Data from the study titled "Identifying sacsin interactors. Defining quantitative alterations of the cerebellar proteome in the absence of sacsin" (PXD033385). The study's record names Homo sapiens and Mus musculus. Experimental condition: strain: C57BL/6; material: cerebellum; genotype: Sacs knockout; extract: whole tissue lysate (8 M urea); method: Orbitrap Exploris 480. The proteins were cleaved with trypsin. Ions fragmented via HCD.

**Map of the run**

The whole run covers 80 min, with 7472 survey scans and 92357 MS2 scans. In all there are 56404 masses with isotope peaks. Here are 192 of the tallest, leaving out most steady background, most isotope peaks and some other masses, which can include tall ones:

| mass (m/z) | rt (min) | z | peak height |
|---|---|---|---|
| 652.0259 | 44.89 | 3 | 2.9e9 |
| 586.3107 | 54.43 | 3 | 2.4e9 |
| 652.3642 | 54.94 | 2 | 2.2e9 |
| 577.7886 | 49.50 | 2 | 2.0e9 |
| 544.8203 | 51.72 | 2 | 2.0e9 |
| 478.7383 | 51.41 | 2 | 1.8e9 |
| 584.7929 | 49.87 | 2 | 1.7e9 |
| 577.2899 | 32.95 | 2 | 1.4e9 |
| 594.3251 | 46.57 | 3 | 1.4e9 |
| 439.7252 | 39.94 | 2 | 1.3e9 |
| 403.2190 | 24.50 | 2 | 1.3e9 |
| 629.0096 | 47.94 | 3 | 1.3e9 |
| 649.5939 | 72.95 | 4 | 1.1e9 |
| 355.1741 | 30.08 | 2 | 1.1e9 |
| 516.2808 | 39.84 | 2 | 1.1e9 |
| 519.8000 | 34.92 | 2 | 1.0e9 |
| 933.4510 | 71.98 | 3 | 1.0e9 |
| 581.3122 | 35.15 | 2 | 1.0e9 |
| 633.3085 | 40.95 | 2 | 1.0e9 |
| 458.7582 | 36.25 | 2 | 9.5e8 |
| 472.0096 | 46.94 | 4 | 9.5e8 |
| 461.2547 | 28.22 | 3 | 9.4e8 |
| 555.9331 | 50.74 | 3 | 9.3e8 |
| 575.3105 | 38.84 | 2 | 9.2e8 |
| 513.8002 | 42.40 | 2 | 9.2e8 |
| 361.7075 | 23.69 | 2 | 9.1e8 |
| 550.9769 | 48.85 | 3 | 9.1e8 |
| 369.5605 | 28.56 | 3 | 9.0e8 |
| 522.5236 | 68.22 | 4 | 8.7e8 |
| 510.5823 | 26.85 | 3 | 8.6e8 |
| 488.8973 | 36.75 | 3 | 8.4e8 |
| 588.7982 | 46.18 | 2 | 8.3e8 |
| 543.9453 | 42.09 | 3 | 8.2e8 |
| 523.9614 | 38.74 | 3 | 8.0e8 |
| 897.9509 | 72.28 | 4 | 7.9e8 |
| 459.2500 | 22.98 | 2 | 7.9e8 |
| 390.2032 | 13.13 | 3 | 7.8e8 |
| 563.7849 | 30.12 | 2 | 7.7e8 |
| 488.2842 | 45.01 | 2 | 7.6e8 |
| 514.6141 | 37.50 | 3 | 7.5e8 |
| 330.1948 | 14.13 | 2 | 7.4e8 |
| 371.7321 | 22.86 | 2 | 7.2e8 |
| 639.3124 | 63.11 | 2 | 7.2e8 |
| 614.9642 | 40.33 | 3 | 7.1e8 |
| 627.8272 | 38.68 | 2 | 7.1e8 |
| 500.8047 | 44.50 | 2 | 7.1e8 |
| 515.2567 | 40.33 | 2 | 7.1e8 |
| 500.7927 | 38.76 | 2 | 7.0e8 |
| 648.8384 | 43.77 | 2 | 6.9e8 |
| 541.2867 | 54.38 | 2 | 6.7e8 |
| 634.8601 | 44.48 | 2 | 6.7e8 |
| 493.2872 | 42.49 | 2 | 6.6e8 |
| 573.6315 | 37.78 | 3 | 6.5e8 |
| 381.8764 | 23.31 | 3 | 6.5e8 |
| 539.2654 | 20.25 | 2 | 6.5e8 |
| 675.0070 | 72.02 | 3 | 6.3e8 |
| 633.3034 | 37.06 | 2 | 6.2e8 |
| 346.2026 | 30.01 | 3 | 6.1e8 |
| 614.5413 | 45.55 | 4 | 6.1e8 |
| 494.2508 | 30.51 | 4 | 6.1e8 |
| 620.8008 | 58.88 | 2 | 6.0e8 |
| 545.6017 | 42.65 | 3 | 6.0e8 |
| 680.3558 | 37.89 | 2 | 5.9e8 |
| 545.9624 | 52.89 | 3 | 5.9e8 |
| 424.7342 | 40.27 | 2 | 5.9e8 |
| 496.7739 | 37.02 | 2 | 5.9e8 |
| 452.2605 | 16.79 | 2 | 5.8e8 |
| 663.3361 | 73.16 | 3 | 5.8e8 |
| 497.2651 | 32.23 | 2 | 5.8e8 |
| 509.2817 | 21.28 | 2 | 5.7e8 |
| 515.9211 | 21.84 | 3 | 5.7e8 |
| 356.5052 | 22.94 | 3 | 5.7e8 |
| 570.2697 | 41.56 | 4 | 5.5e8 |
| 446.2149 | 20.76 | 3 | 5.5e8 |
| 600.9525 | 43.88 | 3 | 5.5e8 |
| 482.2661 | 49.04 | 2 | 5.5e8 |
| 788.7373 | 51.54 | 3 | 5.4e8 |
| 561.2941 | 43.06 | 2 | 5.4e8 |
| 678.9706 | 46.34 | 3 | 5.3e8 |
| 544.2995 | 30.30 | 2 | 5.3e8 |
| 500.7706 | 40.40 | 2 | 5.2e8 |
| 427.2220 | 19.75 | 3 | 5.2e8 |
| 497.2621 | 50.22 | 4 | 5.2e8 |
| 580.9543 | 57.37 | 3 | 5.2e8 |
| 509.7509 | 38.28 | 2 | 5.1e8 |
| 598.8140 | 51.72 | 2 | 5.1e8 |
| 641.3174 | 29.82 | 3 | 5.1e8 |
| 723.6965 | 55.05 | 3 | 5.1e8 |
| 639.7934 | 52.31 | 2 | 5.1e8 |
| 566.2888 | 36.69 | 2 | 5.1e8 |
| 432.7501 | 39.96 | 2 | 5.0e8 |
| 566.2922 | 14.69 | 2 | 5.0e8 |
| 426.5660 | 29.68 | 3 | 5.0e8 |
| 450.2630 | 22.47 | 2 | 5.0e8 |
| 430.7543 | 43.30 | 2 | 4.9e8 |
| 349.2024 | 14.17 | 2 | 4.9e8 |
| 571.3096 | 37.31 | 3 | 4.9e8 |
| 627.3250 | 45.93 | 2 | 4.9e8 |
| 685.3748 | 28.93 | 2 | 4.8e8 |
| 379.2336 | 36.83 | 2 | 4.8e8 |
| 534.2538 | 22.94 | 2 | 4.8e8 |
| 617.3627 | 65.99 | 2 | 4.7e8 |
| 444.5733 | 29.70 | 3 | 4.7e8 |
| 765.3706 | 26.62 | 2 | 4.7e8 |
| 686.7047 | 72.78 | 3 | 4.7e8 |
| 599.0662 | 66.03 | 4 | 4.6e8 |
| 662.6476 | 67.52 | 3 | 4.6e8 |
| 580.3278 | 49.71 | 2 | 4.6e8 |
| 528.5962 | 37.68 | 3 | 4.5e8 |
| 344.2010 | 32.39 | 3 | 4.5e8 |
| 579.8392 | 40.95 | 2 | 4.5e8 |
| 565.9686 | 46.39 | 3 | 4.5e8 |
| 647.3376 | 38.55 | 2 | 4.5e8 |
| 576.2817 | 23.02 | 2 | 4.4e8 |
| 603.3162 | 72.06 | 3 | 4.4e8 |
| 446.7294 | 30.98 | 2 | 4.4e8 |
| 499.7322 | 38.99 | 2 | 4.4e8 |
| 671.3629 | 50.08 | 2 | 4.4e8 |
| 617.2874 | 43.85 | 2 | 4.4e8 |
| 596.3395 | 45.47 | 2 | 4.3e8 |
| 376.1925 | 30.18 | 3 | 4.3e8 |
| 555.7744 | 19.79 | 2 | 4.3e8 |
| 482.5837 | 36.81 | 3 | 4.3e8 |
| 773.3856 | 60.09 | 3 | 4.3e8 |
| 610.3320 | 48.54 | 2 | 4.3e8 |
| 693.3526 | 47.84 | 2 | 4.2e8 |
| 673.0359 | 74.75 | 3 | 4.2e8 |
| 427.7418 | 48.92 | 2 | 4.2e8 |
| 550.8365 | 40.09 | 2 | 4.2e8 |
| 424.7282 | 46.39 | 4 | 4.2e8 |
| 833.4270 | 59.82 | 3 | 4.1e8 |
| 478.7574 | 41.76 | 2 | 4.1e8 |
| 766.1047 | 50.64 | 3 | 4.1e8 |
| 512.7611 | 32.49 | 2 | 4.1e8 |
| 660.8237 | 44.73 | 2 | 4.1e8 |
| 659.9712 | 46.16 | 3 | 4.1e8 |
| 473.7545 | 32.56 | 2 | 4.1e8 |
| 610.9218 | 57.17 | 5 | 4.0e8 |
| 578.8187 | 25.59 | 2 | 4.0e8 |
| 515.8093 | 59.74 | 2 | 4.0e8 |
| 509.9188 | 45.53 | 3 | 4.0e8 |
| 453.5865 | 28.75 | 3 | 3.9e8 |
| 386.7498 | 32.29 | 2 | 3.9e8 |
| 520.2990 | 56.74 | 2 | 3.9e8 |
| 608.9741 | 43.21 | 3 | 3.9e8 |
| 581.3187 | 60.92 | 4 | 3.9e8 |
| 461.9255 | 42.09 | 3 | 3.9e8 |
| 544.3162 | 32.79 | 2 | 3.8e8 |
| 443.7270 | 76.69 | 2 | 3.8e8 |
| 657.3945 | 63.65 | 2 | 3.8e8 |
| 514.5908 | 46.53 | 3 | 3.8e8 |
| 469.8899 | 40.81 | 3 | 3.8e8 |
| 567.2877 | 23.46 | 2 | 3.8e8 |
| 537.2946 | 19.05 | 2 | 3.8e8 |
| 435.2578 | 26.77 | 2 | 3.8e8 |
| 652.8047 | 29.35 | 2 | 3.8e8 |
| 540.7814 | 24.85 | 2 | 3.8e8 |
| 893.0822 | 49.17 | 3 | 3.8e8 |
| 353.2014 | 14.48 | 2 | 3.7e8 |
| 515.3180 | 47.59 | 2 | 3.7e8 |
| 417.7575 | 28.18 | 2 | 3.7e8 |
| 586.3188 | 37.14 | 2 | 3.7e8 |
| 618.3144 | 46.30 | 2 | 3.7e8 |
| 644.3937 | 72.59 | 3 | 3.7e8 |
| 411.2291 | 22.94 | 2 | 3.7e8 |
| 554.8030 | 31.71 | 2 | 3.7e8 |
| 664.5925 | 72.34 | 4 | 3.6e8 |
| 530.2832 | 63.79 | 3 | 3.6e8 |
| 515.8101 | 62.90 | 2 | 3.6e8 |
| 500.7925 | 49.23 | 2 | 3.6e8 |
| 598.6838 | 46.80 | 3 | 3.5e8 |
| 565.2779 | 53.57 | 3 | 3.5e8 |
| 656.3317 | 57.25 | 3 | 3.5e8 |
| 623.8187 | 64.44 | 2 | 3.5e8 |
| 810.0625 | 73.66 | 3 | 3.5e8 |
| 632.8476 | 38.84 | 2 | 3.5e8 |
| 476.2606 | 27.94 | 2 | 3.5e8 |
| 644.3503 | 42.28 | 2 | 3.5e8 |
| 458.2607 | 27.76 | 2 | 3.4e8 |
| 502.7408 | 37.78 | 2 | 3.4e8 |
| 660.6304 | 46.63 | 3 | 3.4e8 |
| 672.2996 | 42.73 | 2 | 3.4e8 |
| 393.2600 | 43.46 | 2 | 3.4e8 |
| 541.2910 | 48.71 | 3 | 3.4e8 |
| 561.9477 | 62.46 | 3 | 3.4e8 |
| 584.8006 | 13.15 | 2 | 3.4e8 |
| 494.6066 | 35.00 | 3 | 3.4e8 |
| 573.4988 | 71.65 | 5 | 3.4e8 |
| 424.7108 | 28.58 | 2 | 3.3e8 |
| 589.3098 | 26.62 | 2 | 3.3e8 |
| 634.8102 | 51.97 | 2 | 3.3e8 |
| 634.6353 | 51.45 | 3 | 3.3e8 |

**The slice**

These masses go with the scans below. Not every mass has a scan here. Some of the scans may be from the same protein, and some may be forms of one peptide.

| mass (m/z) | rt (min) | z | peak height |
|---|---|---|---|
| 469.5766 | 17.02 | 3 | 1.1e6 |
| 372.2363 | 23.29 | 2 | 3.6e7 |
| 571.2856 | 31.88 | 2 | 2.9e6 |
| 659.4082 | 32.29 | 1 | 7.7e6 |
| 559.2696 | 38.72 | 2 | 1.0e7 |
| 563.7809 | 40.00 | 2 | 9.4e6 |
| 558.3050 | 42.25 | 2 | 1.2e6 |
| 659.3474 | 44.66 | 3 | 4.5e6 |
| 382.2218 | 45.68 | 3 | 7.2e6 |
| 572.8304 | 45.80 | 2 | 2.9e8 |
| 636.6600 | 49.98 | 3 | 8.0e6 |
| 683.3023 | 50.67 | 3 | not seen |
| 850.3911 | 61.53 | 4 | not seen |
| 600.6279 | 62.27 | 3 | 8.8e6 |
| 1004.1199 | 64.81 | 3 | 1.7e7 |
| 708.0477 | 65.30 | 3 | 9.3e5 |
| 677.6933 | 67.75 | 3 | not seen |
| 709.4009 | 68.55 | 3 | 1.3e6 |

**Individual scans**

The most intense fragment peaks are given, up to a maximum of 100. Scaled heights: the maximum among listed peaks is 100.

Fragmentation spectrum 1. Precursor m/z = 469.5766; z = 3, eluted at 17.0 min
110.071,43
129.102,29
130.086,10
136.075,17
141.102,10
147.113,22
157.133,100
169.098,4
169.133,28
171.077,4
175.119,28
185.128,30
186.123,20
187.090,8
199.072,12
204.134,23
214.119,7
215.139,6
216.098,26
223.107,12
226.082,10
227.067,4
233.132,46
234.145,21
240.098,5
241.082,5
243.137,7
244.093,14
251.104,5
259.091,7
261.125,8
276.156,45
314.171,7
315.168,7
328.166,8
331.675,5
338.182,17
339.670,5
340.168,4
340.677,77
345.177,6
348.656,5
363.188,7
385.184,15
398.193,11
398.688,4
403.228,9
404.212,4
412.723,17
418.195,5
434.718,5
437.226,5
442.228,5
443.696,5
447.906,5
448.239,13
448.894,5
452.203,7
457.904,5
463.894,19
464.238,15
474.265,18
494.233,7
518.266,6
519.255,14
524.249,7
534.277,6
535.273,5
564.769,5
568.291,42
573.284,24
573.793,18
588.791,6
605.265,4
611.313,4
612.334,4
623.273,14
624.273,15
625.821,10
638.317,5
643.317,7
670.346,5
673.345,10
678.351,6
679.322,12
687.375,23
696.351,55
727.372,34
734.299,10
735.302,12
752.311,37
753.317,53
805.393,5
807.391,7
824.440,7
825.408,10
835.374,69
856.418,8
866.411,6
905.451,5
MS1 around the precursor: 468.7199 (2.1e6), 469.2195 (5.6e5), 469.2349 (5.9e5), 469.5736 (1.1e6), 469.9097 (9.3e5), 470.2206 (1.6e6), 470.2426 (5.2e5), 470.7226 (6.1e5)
Ranked matches:
1) NVRLEDEGRYR, secure
Source protein: Hyaluronan and proteoglycan link protein 2 (Hapln2, Q9ESM3)
Assignments:
| m/z | ion |
|---|---|
| 136.075 | Y immonium |
| 175.119 | y(1) |
| 186.123 | a(2) |
| 214.119 | b(2) |
| 276.156 | y(4)^2 |
| 331.675 | y(5)-H2O^2 |
| 338.182 | y(2) |
| 340.677 | y(5)^2 |
| 398.193 | y(6)^2 |
| 519.255 | y(8)^2 |
| 534.277 | y(4)-NH3 |
| 535.273 | b(9)^2 |
| 588.791 | y(9)-NH3^2 |
| 727.372 | b(6) |
| 856.418 | b(7) |

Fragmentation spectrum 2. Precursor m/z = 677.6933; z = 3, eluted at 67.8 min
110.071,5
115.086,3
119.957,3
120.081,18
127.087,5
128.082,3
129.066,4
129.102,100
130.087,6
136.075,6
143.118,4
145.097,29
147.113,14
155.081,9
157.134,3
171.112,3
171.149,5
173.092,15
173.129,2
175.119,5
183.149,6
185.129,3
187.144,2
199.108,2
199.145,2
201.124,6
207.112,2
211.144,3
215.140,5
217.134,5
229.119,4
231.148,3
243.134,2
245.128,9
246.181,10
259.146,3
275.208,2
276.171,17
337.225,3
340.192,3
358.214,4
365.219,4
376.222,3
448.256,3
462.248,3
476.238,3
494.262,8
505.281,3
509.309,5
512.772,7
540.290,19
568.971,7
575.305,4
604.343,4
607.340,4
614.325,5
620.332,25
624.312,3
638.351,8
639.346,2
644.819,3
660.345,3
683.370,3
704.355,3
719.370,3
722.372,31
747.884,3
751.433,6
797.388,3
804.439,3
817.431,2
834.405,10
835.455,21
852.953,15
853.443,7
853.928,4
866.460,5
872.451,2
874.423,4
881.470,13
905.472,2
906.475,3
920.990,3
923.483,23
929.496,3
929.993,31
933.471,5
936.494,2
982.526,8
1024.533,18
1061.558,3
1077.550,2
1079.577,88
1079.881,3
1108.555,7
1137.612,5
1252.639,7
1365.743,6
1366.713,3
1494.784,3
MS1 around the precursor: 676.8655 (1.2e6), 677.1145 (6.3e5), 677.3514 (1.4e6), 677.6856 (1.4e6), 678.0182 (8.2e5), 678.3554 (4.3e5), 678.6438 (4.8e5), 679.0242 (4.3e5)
Ranked matches:
1) TAPGPLELDLTGDLESFKK, secure
Source protein: Rho GDP-dissociation inhibitor 1 (Arhgdia, Q99PT1)
Assignments:
| m/z | ion |
|---|---|
| 120.081 | F immonium |
| 129.102 | y(1)-H2O |
| 130.087 | y(1)-NH3 |
| 145.097 | a(2) |
| 147.113 | y(1) |
| 155.081 | b(2)-H2O |
| 173.092 | b(2) |
| 275.208 | y(2) |
| 365.219 | internal PGPL |
| 376.222 | y(6)^2 |
| 462.248 | y(8)^2 |
| 494.262 | internal PGPLE |
| 509.309 | y(4) |
| 512.772 | y(9)^2 |
| 620.332 | y(5)-H2O |
| 638.351 | y(5) |
| 683.370 | y(12)^2 |
| 747.884 | y(13)^2 |
| 751.433 | y(6) |
| 804.439 | y(14)^2 |
| 852.953 | y(15)^2 |
| 866.460 | y(7) |
| 872.451 | y(16)-H2O^2 |
| 881.470 | y(16)^2 |
| 905.472 | y(8)-H2O |
| 906.475 | y(8)-H2O iso1 |
| 920.990 | y(17)-H2O^2 |
| 923.483 | y(8) |
| 929.993 | y(17)^2 |
| 1024.533 | y(9) |
| 1137.612 | y(10) |
| 1252.639 | y(11) |
| 1365.743 | y(12) |
| 1494.784 | y(13) |

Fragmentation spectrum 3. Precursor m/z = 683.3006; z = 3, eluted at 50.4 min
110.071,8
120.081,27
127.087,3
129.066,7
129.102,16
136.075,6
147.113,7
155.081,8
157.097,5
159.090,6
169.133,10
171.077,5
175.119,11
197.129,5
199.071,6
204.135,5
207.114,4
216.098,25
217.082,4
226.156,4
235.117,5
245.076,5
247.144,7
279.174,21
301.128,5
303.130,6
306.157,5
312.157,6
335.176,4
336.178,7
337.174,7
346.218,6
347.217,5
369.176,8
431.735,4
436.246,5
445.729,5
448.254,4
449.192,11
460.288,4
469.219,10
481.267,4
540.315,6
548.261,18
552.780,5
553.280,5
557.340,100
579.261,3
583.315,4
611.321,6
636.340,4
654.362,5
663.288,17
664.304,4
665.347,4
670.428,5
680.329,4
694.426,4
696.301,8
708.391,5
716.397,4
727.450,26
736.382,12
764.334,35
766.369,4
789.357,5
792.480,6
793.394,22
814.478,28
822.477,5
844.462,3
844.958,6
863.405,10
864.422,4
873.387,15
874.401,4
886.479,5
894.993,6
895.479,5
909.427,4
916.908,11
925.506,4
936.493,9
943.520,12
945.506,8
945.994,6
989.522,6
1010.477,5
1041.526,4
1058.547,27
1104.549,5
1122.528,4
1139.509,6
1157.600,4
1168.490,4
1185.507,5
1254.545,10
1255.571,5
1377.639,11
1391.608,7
Ranked matches:
1) TNSPAWHDEFVTDVCNGR, secure
Source protein: Protein kinase C epsilon type (Prkce, P16054)
Assignments:
| m/z | ion |
|---|---|
| 110.071 | H immonium |
| 120.081 | F immonium |
| 159.090 | W immonium |
| 175.119 | y(1) |
| 199.071 | b(2)-NH3 |
| 216.098 | b(2) |
| 303.130 | b(3) |
| 449.192 | y(4) |
| 548.261 | y(5) |
| 663.288 | y(6) |
| 696.301 | y(12)^2 |
| 764.334 | y(7) |
| 863.405 | y(8) |
| 873.387 | y(15)^2 |
| 916.908 | y(16)^2 |
| 1010.477 | y(9) |
| 1139.509 | y(10) |
| 1185.507 | b(10) |
| 1254.545 | y(11) |
| 1391.608 | y(12) |

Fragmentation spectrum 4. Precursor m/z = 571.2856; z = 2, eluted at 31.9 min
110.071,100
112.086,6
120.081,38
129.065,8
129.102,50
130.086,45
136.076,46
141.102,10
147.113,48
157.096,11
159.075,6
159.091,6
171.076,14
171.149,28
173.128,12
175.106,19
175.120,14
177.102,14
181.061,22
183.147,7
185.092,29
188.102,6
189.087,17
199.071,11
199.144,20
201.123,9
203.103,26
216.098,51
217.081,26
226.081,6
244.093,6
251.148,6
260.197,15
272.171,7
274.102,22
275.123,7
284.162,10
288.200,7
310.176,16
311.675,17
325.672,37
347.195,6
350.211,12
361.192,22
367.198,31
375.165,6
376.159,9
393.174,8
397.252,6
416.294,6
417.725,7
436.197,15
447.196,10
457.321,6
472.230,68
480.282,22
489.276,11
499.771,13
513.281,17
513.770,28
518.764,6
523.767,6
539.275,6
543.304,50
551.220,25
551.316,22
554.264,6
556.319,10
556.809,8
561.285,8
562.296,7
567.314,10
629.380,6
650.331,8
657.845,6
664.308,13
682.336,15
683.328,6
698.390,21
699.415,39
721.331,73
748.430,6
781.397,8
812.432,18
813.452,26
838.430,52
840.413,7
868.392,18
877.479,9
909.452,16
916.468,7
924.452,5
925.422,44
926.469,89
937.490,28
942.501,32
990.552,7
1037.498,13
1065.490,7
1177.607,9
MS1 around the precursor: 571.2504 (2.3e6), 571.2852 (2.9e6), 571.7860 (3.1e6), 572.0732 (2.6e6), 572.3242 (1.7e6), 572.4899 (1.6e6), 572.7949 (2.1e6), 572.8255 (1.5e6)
Ranked matches:
1) SQNNFALGYK, secure
Source protein: Non-selective voltage-gated ion channel VDAC3 (Vdac3, Q60931)
Assignments:
| m/z | ion |
|---|---|
| 120.081 | F immonium |
| 129.102 | y(1)-H2O |
| 130.086 | y(1)-NH3 |
| 136.076 | Y immonium |
| 147.113 | y(1) |
| 188.102 | a(2) |
| 199.071 | b(2)-NH3 |
| 216.098 | b(2) |
| 310.176 | y(2) |
| 367.198 | y(3) |
| 376.159 | internal NNF |
| 447.196 | internal NNFA |
| 480.282 | y(4) |
| 551.316 | y(5) |
| 698.390 | y(6) |
| 812.432 | y(7) |
| 909.452 | y(8)-NH3 |
| 926.469 | y(8) |
| 1037.498 | y(9)-NH3 |

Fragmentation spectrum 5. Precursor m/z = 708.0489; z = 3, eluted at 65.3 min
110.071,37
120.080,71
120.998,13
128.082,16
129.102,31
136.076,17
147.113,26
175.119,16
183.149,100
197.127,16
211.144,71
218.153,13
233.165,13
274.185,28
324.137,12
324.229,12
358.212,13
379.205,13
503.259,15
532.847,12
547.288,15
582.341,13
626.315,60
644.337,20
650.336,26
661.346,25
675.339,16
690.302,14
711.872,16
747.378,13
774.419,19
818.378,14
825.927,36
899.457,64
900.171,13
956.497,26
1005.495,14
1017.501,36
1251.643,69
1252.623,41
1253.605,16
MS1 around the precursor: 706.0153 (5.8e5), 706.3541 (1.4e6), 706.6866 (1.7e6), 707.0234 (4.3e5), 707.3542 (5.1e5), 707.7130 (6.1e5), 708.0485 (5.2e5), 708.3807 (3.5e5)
Ranked matches: unknown

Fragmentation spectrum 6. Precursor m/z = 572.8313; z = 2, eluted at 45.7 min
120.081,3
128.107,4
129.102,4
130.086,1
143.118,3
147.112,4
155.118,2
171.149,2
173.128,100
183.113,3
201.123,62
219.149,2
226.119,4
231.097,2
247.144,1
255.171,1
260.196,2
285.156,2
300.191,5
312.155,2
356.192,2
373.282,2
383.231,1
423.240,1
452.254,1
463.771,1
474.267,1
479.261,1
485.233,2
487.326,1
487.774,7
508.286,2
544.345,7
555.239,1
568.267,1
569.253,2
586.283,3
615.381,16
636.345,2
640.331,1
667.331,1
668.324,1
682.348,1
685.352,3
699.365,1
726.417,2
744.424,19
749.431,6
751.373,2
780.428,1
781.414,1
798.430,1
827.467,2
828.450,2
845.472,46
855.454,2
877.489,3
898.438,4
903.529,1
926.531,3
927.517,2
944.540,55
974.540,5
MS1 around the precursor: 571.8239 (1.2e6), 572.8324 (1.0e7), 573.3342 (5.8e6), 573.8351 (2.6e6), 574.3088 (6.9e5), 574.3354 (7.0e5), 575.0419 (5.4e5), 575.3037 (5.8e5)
Ranked matches:
1) TVVTEAGNLLK, secure
Source protein: Prosaposin (Psap, Q61207)
Assignments:
| m/z | ion |
|---|---|
| 129.102 | y(1)-H2O |
| 130.086 | y(1)-NH3 |
| 147.112 | y(1) |
| 173.128 | a(2) |
| 183.113 | b(2)-H2O |
| 201.123 | b(2) |
| 231.097 | internal TE |
| 260.196 | y(2) |
| 285.156 | internal GNL |
| 300.191 | b(3) |
| 356.192 | internal AGNL |
| 373.282 | y(3) |
| 383.231 | b(4)-H2O |
| 423.240 | y(8)^2 |
| 463.771 | y(9)-H2O^2 |
| 487.326 | y(4) |
| 544.345 | y(5) |
| 615.381 | y(6) |
| 640.331 | b(7)-H2O |
| 726.417 | y(7)-H2O |
| 744.424 | y(7) |
| 827.467 | y(8)-H2O |
| 828.450 | y(8)-NH3 |
| 845.472 | y(8) |
| 926.531 | y(9)-H2O |
| 927.517 | y(9)-NH3 |
| 944.540 | y(9) |

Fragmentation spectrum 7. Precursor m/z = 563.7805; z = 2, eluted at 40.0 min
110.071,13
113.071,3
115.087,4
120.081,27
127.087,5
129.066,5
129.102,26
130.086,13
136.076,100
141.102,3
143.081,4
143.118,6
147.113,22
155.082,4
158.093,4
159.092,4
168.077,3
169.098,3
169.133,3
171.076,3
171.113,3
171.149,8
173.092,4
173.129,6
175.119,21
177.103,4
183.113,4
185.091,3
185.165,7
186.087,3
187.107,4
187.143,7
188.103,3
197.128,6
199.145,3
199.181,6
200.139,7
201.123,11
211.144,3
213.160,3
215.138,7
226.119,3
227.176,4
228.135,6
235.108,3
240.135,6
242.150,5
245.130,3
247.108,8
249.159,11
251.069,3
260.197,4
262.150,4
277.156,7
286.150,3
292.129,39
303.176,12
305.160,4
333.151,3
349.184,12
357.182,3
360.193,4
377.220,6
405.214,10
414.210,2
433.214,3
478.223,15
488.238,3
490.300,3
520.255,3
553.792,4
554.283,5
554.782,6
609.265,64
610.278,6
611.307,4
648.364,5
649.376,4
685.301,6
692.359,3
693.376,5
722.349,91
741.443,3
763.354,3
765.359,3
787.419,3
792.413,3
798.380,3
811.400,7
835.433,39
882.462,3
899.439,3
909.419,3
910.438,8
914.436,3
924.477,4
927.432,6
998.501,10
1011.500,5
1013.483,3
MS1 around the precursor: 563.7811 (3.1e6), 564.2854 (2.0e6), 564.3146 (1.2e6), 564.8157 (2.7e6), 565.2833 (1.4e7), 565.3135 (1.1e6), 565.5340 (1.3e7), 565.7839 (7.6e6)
Ranked matches:
1) GAYLLMESSR, secure
Source protein: Monoglyceride lipase (Mgll, O35678)
Assignments:
| m/z | ion |
|---|---|
| 129.066 | b(2) |
| 136.076 | Y immonium |
| 158.093 | y(1)-NH3 |
| 175.119 | y(1) |
| 199.181 | internal LL-CO |
| 227.176 | internal LL |
| 235.108 | internal AY |
| 245.130 | internal LM |
| 249.159 | internal YL-CO |
| 262.150 | y(2) |
| 277.156 | internal YL |
| 292.129 | b(3) |
| 349.184 | y(3) |
| 377.220 | a(4) |
| 405.214 | b(4) |
| 478.223 | y(4) |
| 554.782 | precursor-H2O^2 |
| 609.265 | y(5) |
| 722.349 | y(6) |
| 835.433 | y(7) |
| 998.501 | y(8) |

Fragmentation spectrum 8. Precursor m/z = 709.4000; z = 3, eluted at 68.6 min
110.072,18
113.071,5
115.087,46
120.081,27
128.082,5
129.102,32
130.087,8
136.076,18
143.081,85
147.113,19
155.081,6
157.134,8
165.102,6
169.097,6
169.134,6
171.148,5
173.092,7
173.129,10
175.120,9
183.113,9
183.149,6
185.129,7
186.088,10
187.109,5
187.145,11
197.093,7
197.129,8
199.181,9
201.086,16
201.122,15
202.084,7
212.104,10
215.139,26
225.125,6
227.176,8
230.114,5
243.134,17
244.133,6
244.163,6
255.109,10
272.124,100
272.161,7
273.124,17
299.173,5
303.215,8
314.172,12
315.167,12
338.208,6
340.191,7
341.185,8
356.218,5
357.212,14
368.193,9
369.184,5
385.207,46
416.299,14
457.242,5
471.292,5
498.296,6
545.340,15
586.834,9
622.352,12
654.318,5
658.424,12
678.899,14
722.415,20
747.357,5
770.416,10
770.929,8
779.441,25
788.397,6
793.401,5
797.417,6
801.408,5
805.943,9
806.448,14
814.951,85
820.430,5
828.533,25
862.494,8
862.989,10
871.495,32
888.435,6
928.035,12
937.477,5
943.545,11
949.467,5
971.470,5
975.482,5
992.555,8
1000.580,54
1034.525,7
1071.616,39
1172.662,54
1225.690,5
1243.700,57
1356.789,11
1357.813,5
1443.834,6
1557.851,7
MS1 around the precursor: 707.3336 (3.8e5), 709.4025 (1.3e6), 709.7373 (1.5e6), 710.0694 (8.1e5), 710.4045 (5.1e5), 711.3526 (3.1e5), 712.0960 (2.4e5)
Ranked matches:
1) AAELIANSLATAGDGLIELRK, secure
Source protein: Prohibitin 1 (Phb1, P67778)
Assignments:
| m/z | ion |
|---|---|
| 115.087 | a(2) |
| 129.102 | y(1)-H2O |
| 130.087 | y(1)-NH3 |
| 143.081 | b(2) |
| 147.113 | y(1) |
| 155.081 | internal AT-H2O |
| 157.134 | internal IA-CO |
| 173.092 | internal AT |
| 173.129 | internal SL-CO |
| 183.113 | internal SL-H2O |
| 185.129 | internal IA |
| 186.088 | internal AN |
| 199.181 | internal LI-CO |
| 201.086 | internal AE |
| 201.122 | internal SL |
| 202.084 | internal NS |
| 212.104 | internal TAG-H2O |
| 215.139 | internal EL-CO |
| 225.125 | internal EL-H2O |
| 227.176 | internal LI |
| 230.114 | internal TAG |
| 243.134 | internal EL |
| 244.133 | a(3) |
| 272.124 | b(3) |
| 272.161 | internal SLA |
| 299.173 | internal IAN |
| 303.215 | y(2) |
| 314.172 | internal AEL |
| 315.167 | internal NSL |
| 338.208 | internal ELI-H2O |
| 356.218 | internal ELI |
| 357.212 | a(4) |
| 385.207 | b(4) |
| 416.299 | y(3) |
| 498.296 | b(5) |
| 545.340 | y(4) |
| 586.834 | y(11)^2 |
| 622.352 | y(12)^2 |
| 658.424 | y(5) |
| 678.899 | y(13)^2 |
| 722.415 | y(14)^2 |
| 770.416 | b(8) |
| 770.929 | y(15)-NH3^2 |
| 779.441 | y(15)^2 |
| 805.943 | y(16)-H2O^2 |
| 806.448 | y(16)-NH3^2 |
| 814.951 | y(16)^2 |
| 828.533 | y(7) |
| 862.494 | y(17)-H2O^2 |
| 862.989 | y(17)-NH3^2 |
| 871.495 | y(17)^2 |
| 928.035 | y(18)^2 |
| 943.545 | y(8) |
| 992.555 | y(19)^2 |
| 1000.580 | y(9) |
| 1071.616 | y(10) |
| 1172.662 | y(11) |
| 1225.690 | y(12)-H2O |
| 1243.700 | y(12) |
| 1356.789 | y(13) |
| 1443.834 | y(14) |
| 1557.851 | y(15) |

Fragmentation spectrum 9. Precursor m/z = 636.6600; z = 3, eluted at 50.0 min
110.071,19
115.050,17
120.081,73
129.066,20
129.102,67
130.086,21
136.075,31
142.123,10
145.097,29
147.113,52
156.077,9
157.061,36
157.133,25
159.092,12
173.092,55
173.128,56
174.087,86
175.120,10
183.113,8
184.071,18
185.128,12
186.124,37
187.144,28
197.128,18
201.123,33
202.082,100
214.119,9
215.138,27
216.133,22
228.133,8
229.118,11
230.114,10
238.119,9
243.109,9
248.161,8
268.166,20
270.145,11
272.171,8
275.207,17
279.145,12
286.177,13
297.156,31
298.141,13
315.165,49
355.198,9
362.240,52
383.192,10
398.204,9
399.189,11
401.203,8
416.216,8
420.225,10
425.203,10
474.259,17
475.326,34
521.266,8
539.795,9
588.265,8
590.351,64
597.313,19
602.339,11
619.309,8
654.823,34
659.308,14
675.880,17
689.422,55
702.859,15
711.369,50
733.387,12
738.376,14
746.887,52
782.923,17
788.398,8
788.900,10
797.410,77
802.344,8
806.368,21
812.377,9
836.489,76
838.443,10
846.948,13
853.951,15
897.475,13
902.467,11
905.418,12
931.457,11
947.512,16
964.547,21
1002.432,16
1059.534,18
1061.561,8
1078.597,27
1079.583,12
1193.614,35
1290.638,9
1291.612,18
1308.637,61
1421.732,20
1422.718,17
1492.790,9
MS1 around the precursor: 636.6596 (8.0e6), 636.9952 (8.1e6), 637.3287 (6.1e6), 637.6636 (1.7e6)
Ranked matches:
1) NSLTALDDNQFVDISKK, secure
Source protein: Catenin alpha-3 (Ctnna3, Q65CL1)
Assignments:
| m/z | ion |
|---|---|
| 120.081 | F immonium |
| 129.102 | y(1)-H2O |
| 130.086 | y(1)-NH3 |
| 145.097 | internal TA-CO |
| 147.113 | y(1) |
| 157.133 | internal AL-CO |
| 173.092 | internal TA |
| 173.128 | internal SL-CO |
| 174.087 | a(2) |
| 183.113 | internal SL-H2O |
| 184.071 | b(2)-H2O |
| 185.128 | internal AL |
| 187.144 | internal LT-CO |
| 197.128 | internal LT-H2O |
| 201.123 | internal SL |
| 202.082 | b(2) |
| 215.138 | internal LT |
| 216.133 | internal SK |
| 229.118 | internal LD |
| 243.109 | internal NQ |
| 268.166 | internal LTA-H2O |
| 275.207 | y(2) |
| 286.177 | internal LTA |
| 297.156 | b(3)-H2O |
| 298.141 | b(3)-NH3 |
| 315.165 | b(3) |
| 362.240 | y(3) |
| 398.204 | b(4)-H2O |
| 399.189 | b(4)-NH3 |
| 401.203 | internal TALD |
| 416.216 | b(4) |
| 474.259 | y(8)-NH3^2 |
| 475.326 | y(4) |
| 539.795 | y(9)^2 |
| 590.351 | y(5) |
| 597.313 | y(10)^2 |
| 654.823 | y(11)^2 |
| 689.422 | y(6) |
| 702.859 | y(12)-NH3^2 |
| 711.369 | y(12)^2 |
| 738.376 | y(13)-NH3^2 |
| 746.887 | y(13)^2 |
| 788.398 | y(14)-H2O^2 |
| 788.900 | y(14)-NH3^2 |
| 797.410 | y(14)^2 |
| 812.377 | b(8)-H2O |
| 836.489 | y(7) |
| 853.951 | y(15)^2 |
| 897.475 | y(16)^2 |
| 947.512 | y(8)-NH3 |
| 964.547 | y(8) |
| 1061.561 | y(9)-NH3 |
| 1078.597 | y(9) |
| 1193.614 | y(10) |
| 1290.638 | y(11)-H2O |
| 1291.612 | y(11)-NH3 |
| 1308.637 | y(11) |
| 1421.732 | y(12) |
| 1492.790 | y(13) |
Probable co-eluting peptide: VDMRDGQEAVFAYYDK, 3+, precursor 636.29. Ions: y(3) 425.203, y(4) 588.265, y(5) 659.308, y(6) 806.368, b(9) 1002.432

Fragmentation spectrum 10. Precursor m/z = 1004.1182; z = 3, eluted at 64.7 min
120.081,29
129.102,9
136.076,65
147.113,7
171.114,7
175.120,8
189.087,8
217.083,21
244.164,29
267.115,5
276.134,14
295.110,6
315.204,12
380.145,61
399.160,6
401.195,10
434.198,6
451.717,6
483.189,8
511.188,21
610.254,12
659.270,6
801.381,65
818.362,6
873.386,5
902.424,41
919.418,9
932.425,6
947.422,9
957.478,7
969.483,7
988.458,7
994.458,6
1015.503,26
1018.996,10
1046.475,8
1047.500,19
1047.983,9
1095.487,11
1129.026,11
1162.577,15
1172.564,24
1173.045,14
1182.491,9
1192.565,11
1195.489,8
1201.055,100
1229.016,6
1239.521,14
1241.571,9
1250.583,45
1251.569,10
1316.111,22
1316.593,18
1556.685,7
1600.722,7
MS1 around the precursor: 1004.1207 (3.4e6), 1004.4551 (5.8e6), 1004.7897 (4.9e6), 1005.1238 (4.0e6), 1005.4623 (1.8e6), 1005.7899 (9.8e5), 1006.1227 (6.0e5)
Ranked matches:
1) TDYMVGSYGPRAEEYEFLTPMEEAPK, secure
Source protein: Rho GDP-dissociation inhibitor 1 (Arhgdia, Q99PT1)
Assignments:
| m/z | ion |
|---|---|
| 120.081 | F immonium |
| 129.102 | y(1)-H2O |
| 136.076 | Y immonium |
| 147.113 | y(1) |
| 189.087 | a(2) |
| 217.083 | b(2) |
| 244.164 | y(2) |
| 267.115 | internal YM-CO |
| 295.110 | internal YM |
| 315.204 | y(3) |
| 380.145 | b(3) |
| 401.195 | y(7)^2 |
| 451.717 | y(8)^2 |
| 483.189 | a(4) |
| 511.188 | b(4) |
| 610.254 | b(5) |
| 801.381 | y(7) |
| 902.424 | y(8) |
| 1015.503 | y(9) |
| 1018.996 | y(17)^2 |
| 1047.500 | y(18)^2 |
| 1129.026 | y(19)^2 |
| 1162.577 | y(10) |
| 1172.564 | y(20)^2 |
| 1201.055 | y(21)^2 |
| 1241.571 | y(22)-H2O^2 |
| 1250.583 | y(22)^2 |
| 1316.111 | y(23)^2 |
| 1556.685 | b(14) |

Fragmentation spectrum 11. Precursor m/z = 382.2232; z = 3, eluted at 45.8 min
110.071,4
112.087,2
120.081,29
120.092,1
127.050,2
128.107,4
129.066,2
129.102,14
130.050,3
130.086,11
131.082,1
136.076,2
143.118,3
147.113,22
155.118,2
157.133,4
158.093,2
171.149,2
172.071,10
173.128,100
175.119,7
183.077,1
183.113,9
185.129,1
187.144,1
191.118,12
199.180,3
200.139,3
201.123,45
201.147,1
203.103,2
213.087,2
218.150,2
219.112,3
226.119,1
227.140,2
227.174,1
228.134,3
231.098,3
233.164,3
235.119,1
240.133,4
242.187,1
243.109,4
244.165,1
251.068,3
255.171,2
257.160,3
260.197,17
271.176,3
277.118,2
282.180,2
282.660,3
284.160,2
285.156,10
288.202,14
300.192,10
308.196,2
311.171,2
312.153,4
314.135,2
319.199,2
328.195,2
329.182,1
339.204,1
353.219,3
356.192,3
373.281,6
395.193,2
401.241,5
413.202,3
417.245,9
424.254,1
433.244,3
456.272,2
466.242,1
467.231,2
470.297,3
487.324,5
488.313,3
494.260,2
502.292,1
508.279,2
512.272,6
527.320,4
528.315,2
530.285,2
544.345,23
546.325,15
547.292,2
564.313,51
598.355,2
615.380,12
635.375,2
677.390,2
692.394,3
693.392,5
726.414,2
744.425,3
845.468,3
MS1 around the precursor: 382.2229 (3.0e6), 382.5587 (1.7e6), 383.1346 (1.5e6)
The same neutral mass as scan 6, in a different charge state and at about the same time. Shared peaks include that scan's y(1), y(2), y(3), y(4), y(5), y(6), y(7) and y(8).
Ranked matches:
1) TVVTEAGNLLK, secure
Source protein: Prosaposin (Psap, Q61207)
Assignments:
| m/z | ion |
|---|---|
| 129.066 | internal AG |
| 129.102 | y(1)-H2O |
| 130.086 | y(1)-NH3 |
| 147.113 | y(1) |
| 172.071 | internal GN |
| 173.128 | a(2) |
| 183.113 | b(2)-H2O |
| 187.144 | y(3)^2 |
| 199.180 | internal LL-CO |
| 200.139 | internal NL-CO |
| 201.123 | b(2) |
| 203.103 | internal TE-CO |
| 213.087 | internal TE-H2O |
| 227.174 | internal LL |
| 228.134 | internal NL |
| 231.098 | internal TE |
| 242.187 | y(2)-H2O |
| 243.109 | internal AGN |
| 244.165 | y(4)^2 |
| 260.197 | y(2) |
| 282.180 | b(3)-H2O |
| 285.156 | internal GNL |
| 300.192 | b(3) |
| 308.196 | y(6)^2 |
| 356.192 | internal AGNL |
| 373.281 | y(3) |
| 401.241 | b(4) |
| 470.297 | y(4)-NH3 |
| 487.324 | y(4) |
| 512.272 | b(5)-H2O |
| 527.320 | y(5)-NH3 |
| 530.285 | b(5) |
| 544.345 | y(5) |
| 598.355 | y(6)-NH3 |
| 615.380 | y(6) |
| 726.414 | y(7)-H2O |
| 744.425 | y(7) |
| 845.468 | y(8) |

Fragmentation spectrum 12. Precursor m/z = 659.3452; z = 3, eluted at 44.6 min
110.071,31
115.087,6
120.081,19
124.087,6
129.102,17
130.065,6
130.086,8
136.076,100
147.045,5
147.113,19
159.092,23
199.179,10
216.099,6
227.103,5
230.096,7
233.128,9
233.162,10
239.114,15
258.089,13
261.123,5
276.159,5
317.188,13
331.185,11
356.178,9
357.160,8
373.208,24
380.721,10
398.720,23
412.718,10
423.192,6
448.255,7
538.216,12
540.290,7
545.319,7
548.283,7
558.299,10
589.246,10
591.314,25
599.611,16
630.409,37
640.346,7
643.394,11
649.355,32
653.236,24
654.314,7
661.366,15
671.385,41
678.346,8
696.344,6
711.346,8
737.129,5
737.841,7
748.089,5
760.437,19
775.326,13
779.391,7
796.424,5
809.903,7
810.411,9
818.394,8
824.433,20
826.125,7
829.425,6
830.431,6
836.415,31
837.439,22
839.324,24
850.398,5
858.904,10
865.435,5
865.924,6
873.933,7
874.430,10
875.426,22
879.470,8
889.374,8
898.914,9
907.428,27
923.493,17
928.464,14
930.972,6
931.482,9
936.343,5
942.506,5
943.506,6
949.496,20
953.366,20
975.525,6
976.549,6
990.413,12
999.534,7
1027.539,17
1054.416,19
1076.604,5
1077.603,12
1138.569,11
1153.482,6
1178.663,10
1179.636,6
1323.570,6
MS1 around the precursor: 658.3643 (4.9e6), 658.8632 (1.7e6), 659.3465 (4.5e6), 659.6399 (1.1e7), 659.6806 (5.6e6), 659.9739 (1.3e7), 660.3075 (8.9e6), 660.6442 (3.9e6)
Ranked matches:
1) RGATATLPC[+57.0215]VLGTSPPSYK, secure
Source protein: Hyaluronan and proteoglycan link protein 2 (Hapln2, Q9ESM3)
Assignments:
| m/z | ion |
|---|---|
| 129.102 | y(1)-H2O |
| 130.086 | y(1)-NH3 |
| 136.076 | Y immonium |
| 147.113 | y(1) |
| 357.160 | internal PC[+57.0215]V |
| 540.290 | b(6)-H2O |
| 558.299 | b(6) |
| 591.314 | y(5) |
| 671.385 | b(7) |
| 678.346 | y(6) |
| 779.391 | y(7) |
| 818.394 | y(8)-H2O |
| 836.415 | y(8) |
| 837.439 | y(16)-H2O^2 |
| 928.464 | b(9) |
| 931.482 | y(9)-H2O |
| 949.496 | y(9) |
| 999.534 | a(10) |
| 1027.539 | b(10) |
| 1179.636 | b(12)-H2O |

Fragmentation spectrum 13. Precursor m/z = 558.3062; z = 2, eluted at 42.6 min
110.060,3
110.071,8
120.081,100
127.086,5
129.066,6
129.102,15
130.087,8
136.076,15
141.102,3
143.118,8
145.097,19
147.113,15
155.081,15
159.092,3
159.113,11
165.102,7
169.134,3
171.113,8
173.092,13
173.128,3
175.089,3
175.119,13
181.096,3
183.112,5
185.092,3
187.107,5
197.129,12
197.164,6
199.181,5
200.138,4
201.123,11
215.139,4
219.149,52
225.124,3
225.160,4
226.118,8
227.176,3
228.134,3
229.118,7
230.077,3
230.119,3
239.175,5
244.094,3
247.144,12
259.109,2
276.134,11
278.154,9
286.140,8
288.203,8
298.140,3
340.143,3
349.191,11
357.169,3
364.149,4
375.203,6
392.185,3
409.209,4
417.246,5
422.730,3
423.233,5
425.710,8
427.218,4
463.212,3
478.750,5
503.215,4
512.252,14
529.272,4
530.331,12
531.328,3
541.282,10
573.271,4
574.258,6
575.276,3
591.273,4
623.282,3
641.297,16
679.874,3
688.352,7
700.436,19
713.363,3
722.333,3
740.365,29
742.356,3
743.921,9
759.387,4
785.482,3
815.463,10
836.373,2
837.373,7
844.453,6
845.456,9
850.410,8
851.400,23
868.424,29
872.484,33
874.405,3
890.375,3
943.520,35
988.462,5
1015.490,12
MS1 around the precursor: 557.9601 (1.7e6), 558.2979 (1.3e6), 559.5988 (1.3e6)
Ranked matches:
1) ATAGDGLIELR, secure
Source protein: Prohibitin 1 (Phb1, P67778)
Assignments:
| m/z | ion |
|---|---|
| 145.097 | a(2) |
| 155.081 | b(2)-H2O |
| 173.092 | b(2) |
| 175.119 | y(1) |
| 226.118 | b(3)-H2O |
| 230.077 | internal GDG |
| 244.094 | internal AGD |
| 286.140 | internal DGL |
| 288.203 | y(2) |
| 417.246 | y(3) |
| 530.331 | y(4) |
| 700.436 | y(6) |
| 815.463 | y(7) |
| 872.484 | y(8) |
| 943.520 | y(9) |

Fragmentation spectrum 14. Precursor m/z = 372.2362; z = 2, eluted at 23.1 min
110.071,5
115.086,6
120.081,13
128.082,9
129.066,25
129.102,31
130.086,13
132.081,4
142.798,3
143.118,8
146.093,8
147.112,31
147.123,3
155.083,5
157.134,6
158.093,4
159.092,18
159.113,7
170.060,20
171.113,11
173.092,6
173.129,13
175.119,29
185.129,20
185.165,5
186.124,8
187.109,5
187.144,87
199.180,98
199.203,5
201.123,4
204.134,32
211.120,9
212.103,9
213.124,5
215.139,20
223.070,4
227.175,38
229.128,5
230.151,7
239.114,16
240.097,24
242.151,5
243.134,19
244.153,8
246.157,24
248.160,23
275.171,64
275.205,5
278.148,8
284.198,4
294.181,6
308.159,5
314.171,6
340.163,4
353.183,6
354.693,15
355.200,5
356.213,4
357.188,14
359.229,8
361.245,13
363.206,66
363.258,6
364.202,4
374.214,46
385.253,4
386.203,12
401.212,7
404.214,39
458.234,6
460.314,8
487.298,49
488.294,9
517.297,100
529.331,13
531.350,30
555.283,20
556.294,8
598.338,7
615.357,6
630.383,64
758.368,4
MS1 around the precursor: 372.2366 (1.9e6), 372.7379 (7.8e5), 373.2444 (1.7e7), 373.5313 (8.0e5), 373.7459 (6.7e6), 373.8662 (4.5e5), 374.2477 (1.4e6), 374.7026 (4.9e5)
Ranked matches:
1) ILIEAGK, probable
Source protein: Chloride channel CLIC-like protein 1 (Clcc1, Q99LI2)
Assignments:
| m/z | ion |
|---|---|
| 129.102 | y(1)-H2O |
| 130.086 | y(1)-NH3 |
| 147.112 | y(1) |
| 186.124 | y(2)-H2O |
| 187.109 | y(2)-NH3 |
| 199.180 | a(2) |
| 204.134 | y(2) |
| 227.175 | b(2) |
| 275.171 | y(3) |
| 314.171 | internal IEA |
| 386.203 | y(4)-H2O |
| 404.214 | y(4) |
| 517.297 | y(5) |
| 630.383 | y(6) |

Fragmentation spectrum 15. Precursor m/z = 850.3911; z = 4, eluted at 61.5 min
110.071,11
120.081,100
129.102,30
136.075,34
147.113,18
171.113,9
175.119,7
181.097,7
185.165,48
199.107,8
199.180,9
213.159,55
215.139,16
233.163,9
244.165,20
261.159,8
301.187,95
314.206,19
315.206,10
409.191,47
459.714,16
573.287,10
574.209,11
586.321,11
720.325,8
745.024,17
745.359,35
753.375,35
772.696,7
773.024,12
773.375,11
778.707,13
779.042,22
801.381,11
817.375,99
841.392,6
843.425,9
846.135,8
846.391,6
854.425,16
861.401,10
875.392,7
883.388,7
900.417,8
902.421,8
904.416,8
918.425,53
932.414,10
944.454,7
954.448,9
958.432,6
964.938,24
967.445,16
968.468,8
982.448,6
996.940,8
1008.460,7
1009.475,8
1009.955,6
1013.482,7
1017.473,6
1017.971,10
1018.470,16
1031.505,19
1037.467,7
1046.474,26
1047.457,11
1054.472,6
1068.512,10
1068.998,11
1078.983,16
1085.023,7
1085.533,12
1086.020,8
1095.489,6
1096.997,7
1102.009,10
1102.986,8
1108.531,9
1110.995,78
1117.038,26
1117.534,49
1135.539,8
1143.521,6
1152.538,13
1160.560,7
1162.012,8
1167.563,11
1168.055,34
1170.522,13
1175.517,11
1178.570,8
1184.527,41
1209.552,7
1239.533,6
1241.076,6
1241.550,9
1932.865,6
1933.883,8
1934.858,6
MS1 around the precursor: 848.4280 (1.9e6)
Compared with scan 10, this peptide measures about 388.20 Da heavier. Shared peaks include scan 10's y(1), y(2) and y(3).
Ranked matches:
1) IDKTDYM[+15.9949]VGSYGPRAEEYEFLTPM[+15.9949]EEAPK, secure
Source protein: Rho GDP-dissociation inhibitor 1 (Arhgdia, Q99PT1)
Assignments:
| m/z | ion |
|---|---|
| 120.081 | F immonium |
| 129.102 | y(1)-H2O |
| 136.075 | Y immonium |
| 147.113 | y(1) |
| 171.113 | internal TP-CO |
| 181.097 | internal TP-H2O |
| 199.107 | internal TP |
| 215.139 | internal LT |
| 233.163 | internal FL-CO |
| 244.165 | y(2) |
| 261.159 | internal FL |
| 315.206 | y(3) |
| 409.191 | y(7)^2 |
| 459.714 | y(8)^2 |
| 573.287 | b(5) |
| 720.325 | y(6) |
| 753.375 | y(7)-CH4SO |
| 817.375 | y(7) |
| 846.135 | precursor-NH3^4 |
| 846.391 | precursor-NH3^4 iso1 |
| 854.425 | y(8)-CH4SO |
| 861.401 | b(22)^3 |
| 883.388 | b(7) |
| 900.417 | b(16)^2 |
| 918.425 | y(8) |
| 964.938 | b(17)^2 |
| 982.448 | b(8) |
| 1017.971 | y(17)-H2O^2 |
| 1018.470 | y(17)-NH3^2 |
| 1031.505 | y(9) |
| 1037.467 | b(18)-H2O^2 |
| 1046.474 | b(18)^2 |
| 1110.995 | b(19)^2 |
| 1160.560 | y(10)-H2O |
| 1175.517 | b(20)-H2O^2 |
| 1178.570 | y(10) |
| 1184.527 | b(20)^2 |
| 1241.076 | b(21)^2 |

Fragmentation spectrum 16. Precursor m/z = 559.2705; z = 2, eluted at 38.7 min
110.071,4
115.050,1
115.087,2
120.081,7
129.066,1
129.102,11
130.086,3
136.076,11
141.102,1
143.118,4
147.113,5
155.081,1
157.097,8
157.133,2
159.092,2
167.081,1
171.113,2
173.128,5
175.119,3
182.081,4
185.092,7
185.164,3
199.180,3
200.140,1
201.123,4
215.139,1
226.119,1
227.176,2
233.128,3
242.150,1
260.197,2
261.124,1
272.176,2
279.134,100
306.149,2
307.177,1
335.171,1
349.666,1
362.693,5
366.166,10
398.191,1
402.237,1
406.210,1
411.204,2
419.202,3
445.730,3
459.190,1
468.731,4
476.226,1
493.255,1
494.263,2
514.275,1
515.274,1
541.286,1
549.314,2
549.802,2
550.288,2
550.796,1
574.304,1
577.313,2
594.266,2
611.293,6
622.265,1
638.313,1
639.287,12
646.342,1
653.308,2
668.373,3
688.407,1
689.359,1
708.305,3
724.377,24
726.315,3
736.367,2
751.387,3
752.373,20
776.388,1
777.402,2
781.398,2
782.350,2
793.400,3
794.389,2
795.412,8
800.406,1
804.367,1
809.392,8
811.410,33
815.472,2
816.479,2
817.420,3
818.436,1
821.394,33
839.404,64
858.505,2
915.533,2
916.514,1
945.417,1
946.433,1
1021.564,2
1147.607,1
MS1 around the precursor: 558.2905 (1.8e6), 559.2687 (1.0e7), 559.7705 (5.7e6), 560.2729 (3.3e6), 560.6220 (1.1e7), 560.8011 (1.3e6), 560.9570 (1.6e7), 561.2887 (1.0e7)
Ranked matches:
1) FDRGYISPY, secure
Source protein: 60 kDa heat shock protein, mitochondrial (Hspd1, P63038)
Assignments:
| m/z | ion |
|---|---|
| 120.081 | F immonium |
| 136.076 | Y immonium |
| 157.097 | internal SP-CO |
| 167.081 | internal SP-H2O |
| 173.128 | internal IS-CO |
| 182.081 | y(1) |
| 185.092 | internal SP |
| 201.123 | internal IS |
| 261.124 | y(2)-H2O |
| 279.134 | y(2) |
| 366.166 | y(3) |
| 411.204 | b(7)-H2O^2 |
| 419.202 | b(3) |
| 468.731 | b(8)^2 |
| 476.226 | b(4) |
| 611.293 | a(5) |
| 622.265 | b(5)-NH3 |
| 639.287 | b(5) |
| 724.377 | a(6) |
| 752.373 | b(6) |
| 811.410 | a(7) |
| 821.394 | b(7)-H2O |
| 839.404 | b(7) |

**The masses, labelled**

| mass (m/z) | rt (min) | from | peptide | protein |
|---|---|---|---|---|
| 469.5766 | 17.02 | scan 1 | NVRLEDEGRYR | Hapln2 |
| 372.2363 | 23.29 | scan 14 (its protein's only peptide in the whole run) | ILIEAGK | Clcc1 (rests on one peptide) |
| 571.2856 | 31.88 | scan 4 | SQNNFALGYK | Vdac3 |
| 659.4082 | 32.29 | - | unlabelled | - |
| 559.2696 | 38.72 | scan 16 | FDRGYISPY | Hspd1 |
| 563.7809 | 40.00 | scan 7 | GAYLLMESSR | Mgll |
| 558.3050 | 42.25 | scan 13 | ATAGDGLIELR | Phb1 |
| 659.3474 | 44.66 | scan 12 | RGATATLPC[+57.0215]VLGTSPPSYK | Hapln2 |
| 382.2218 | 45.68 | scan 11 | TVVTEAGNLLK | Psap |
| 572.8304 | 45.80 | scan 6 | TVVTEAGNLLK | Psap |
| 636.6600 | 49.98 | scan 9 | NSLTALDDNQFVDISKK | Ctnna3 |
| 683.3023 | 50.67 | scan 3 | TNSPAWHDEFVTDVCNGR | Prkce |
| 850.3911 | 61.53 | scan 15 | IDKTDYM[+15.9949]VGSYGPRAEEYEFLTPM[+15.9949]EEAPK | Arhgdia |
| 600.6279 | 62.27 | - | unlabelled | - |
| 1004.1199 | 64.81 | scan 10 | TDYMVGSYGPRAEEYEFLTPMEEAPK | Arhgdia |
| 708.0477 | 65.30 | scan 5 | unlabelled | - |
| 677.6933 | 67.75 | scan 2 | TAPGPLELDLTGDLESFKK | Arhgdia |
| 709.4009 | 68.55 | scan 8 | AAELIANSLATAGDGLIELRK | Phb1 |

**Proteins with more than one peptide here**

- Scans 1 and 12: 2 peptides of Hyaluronan and proteoglycan link protein 2 (Hapln2, Q9ESM3). These scans cover residues 50-68 and 118-128 of its 341 residues.
- Scans 2, 10 and 15: 3 peptides of Rho GDP-dissociation inhibitor 1 (Arhgdia, Q99PT1). These scans cover residues 81-99 and 139-167 of its 204 residues.
- Scans 8 and 13: 2 peptides of Prohibitin 1 (Phb1, P67778). These scans cover residues 220-240 of its 272 residues.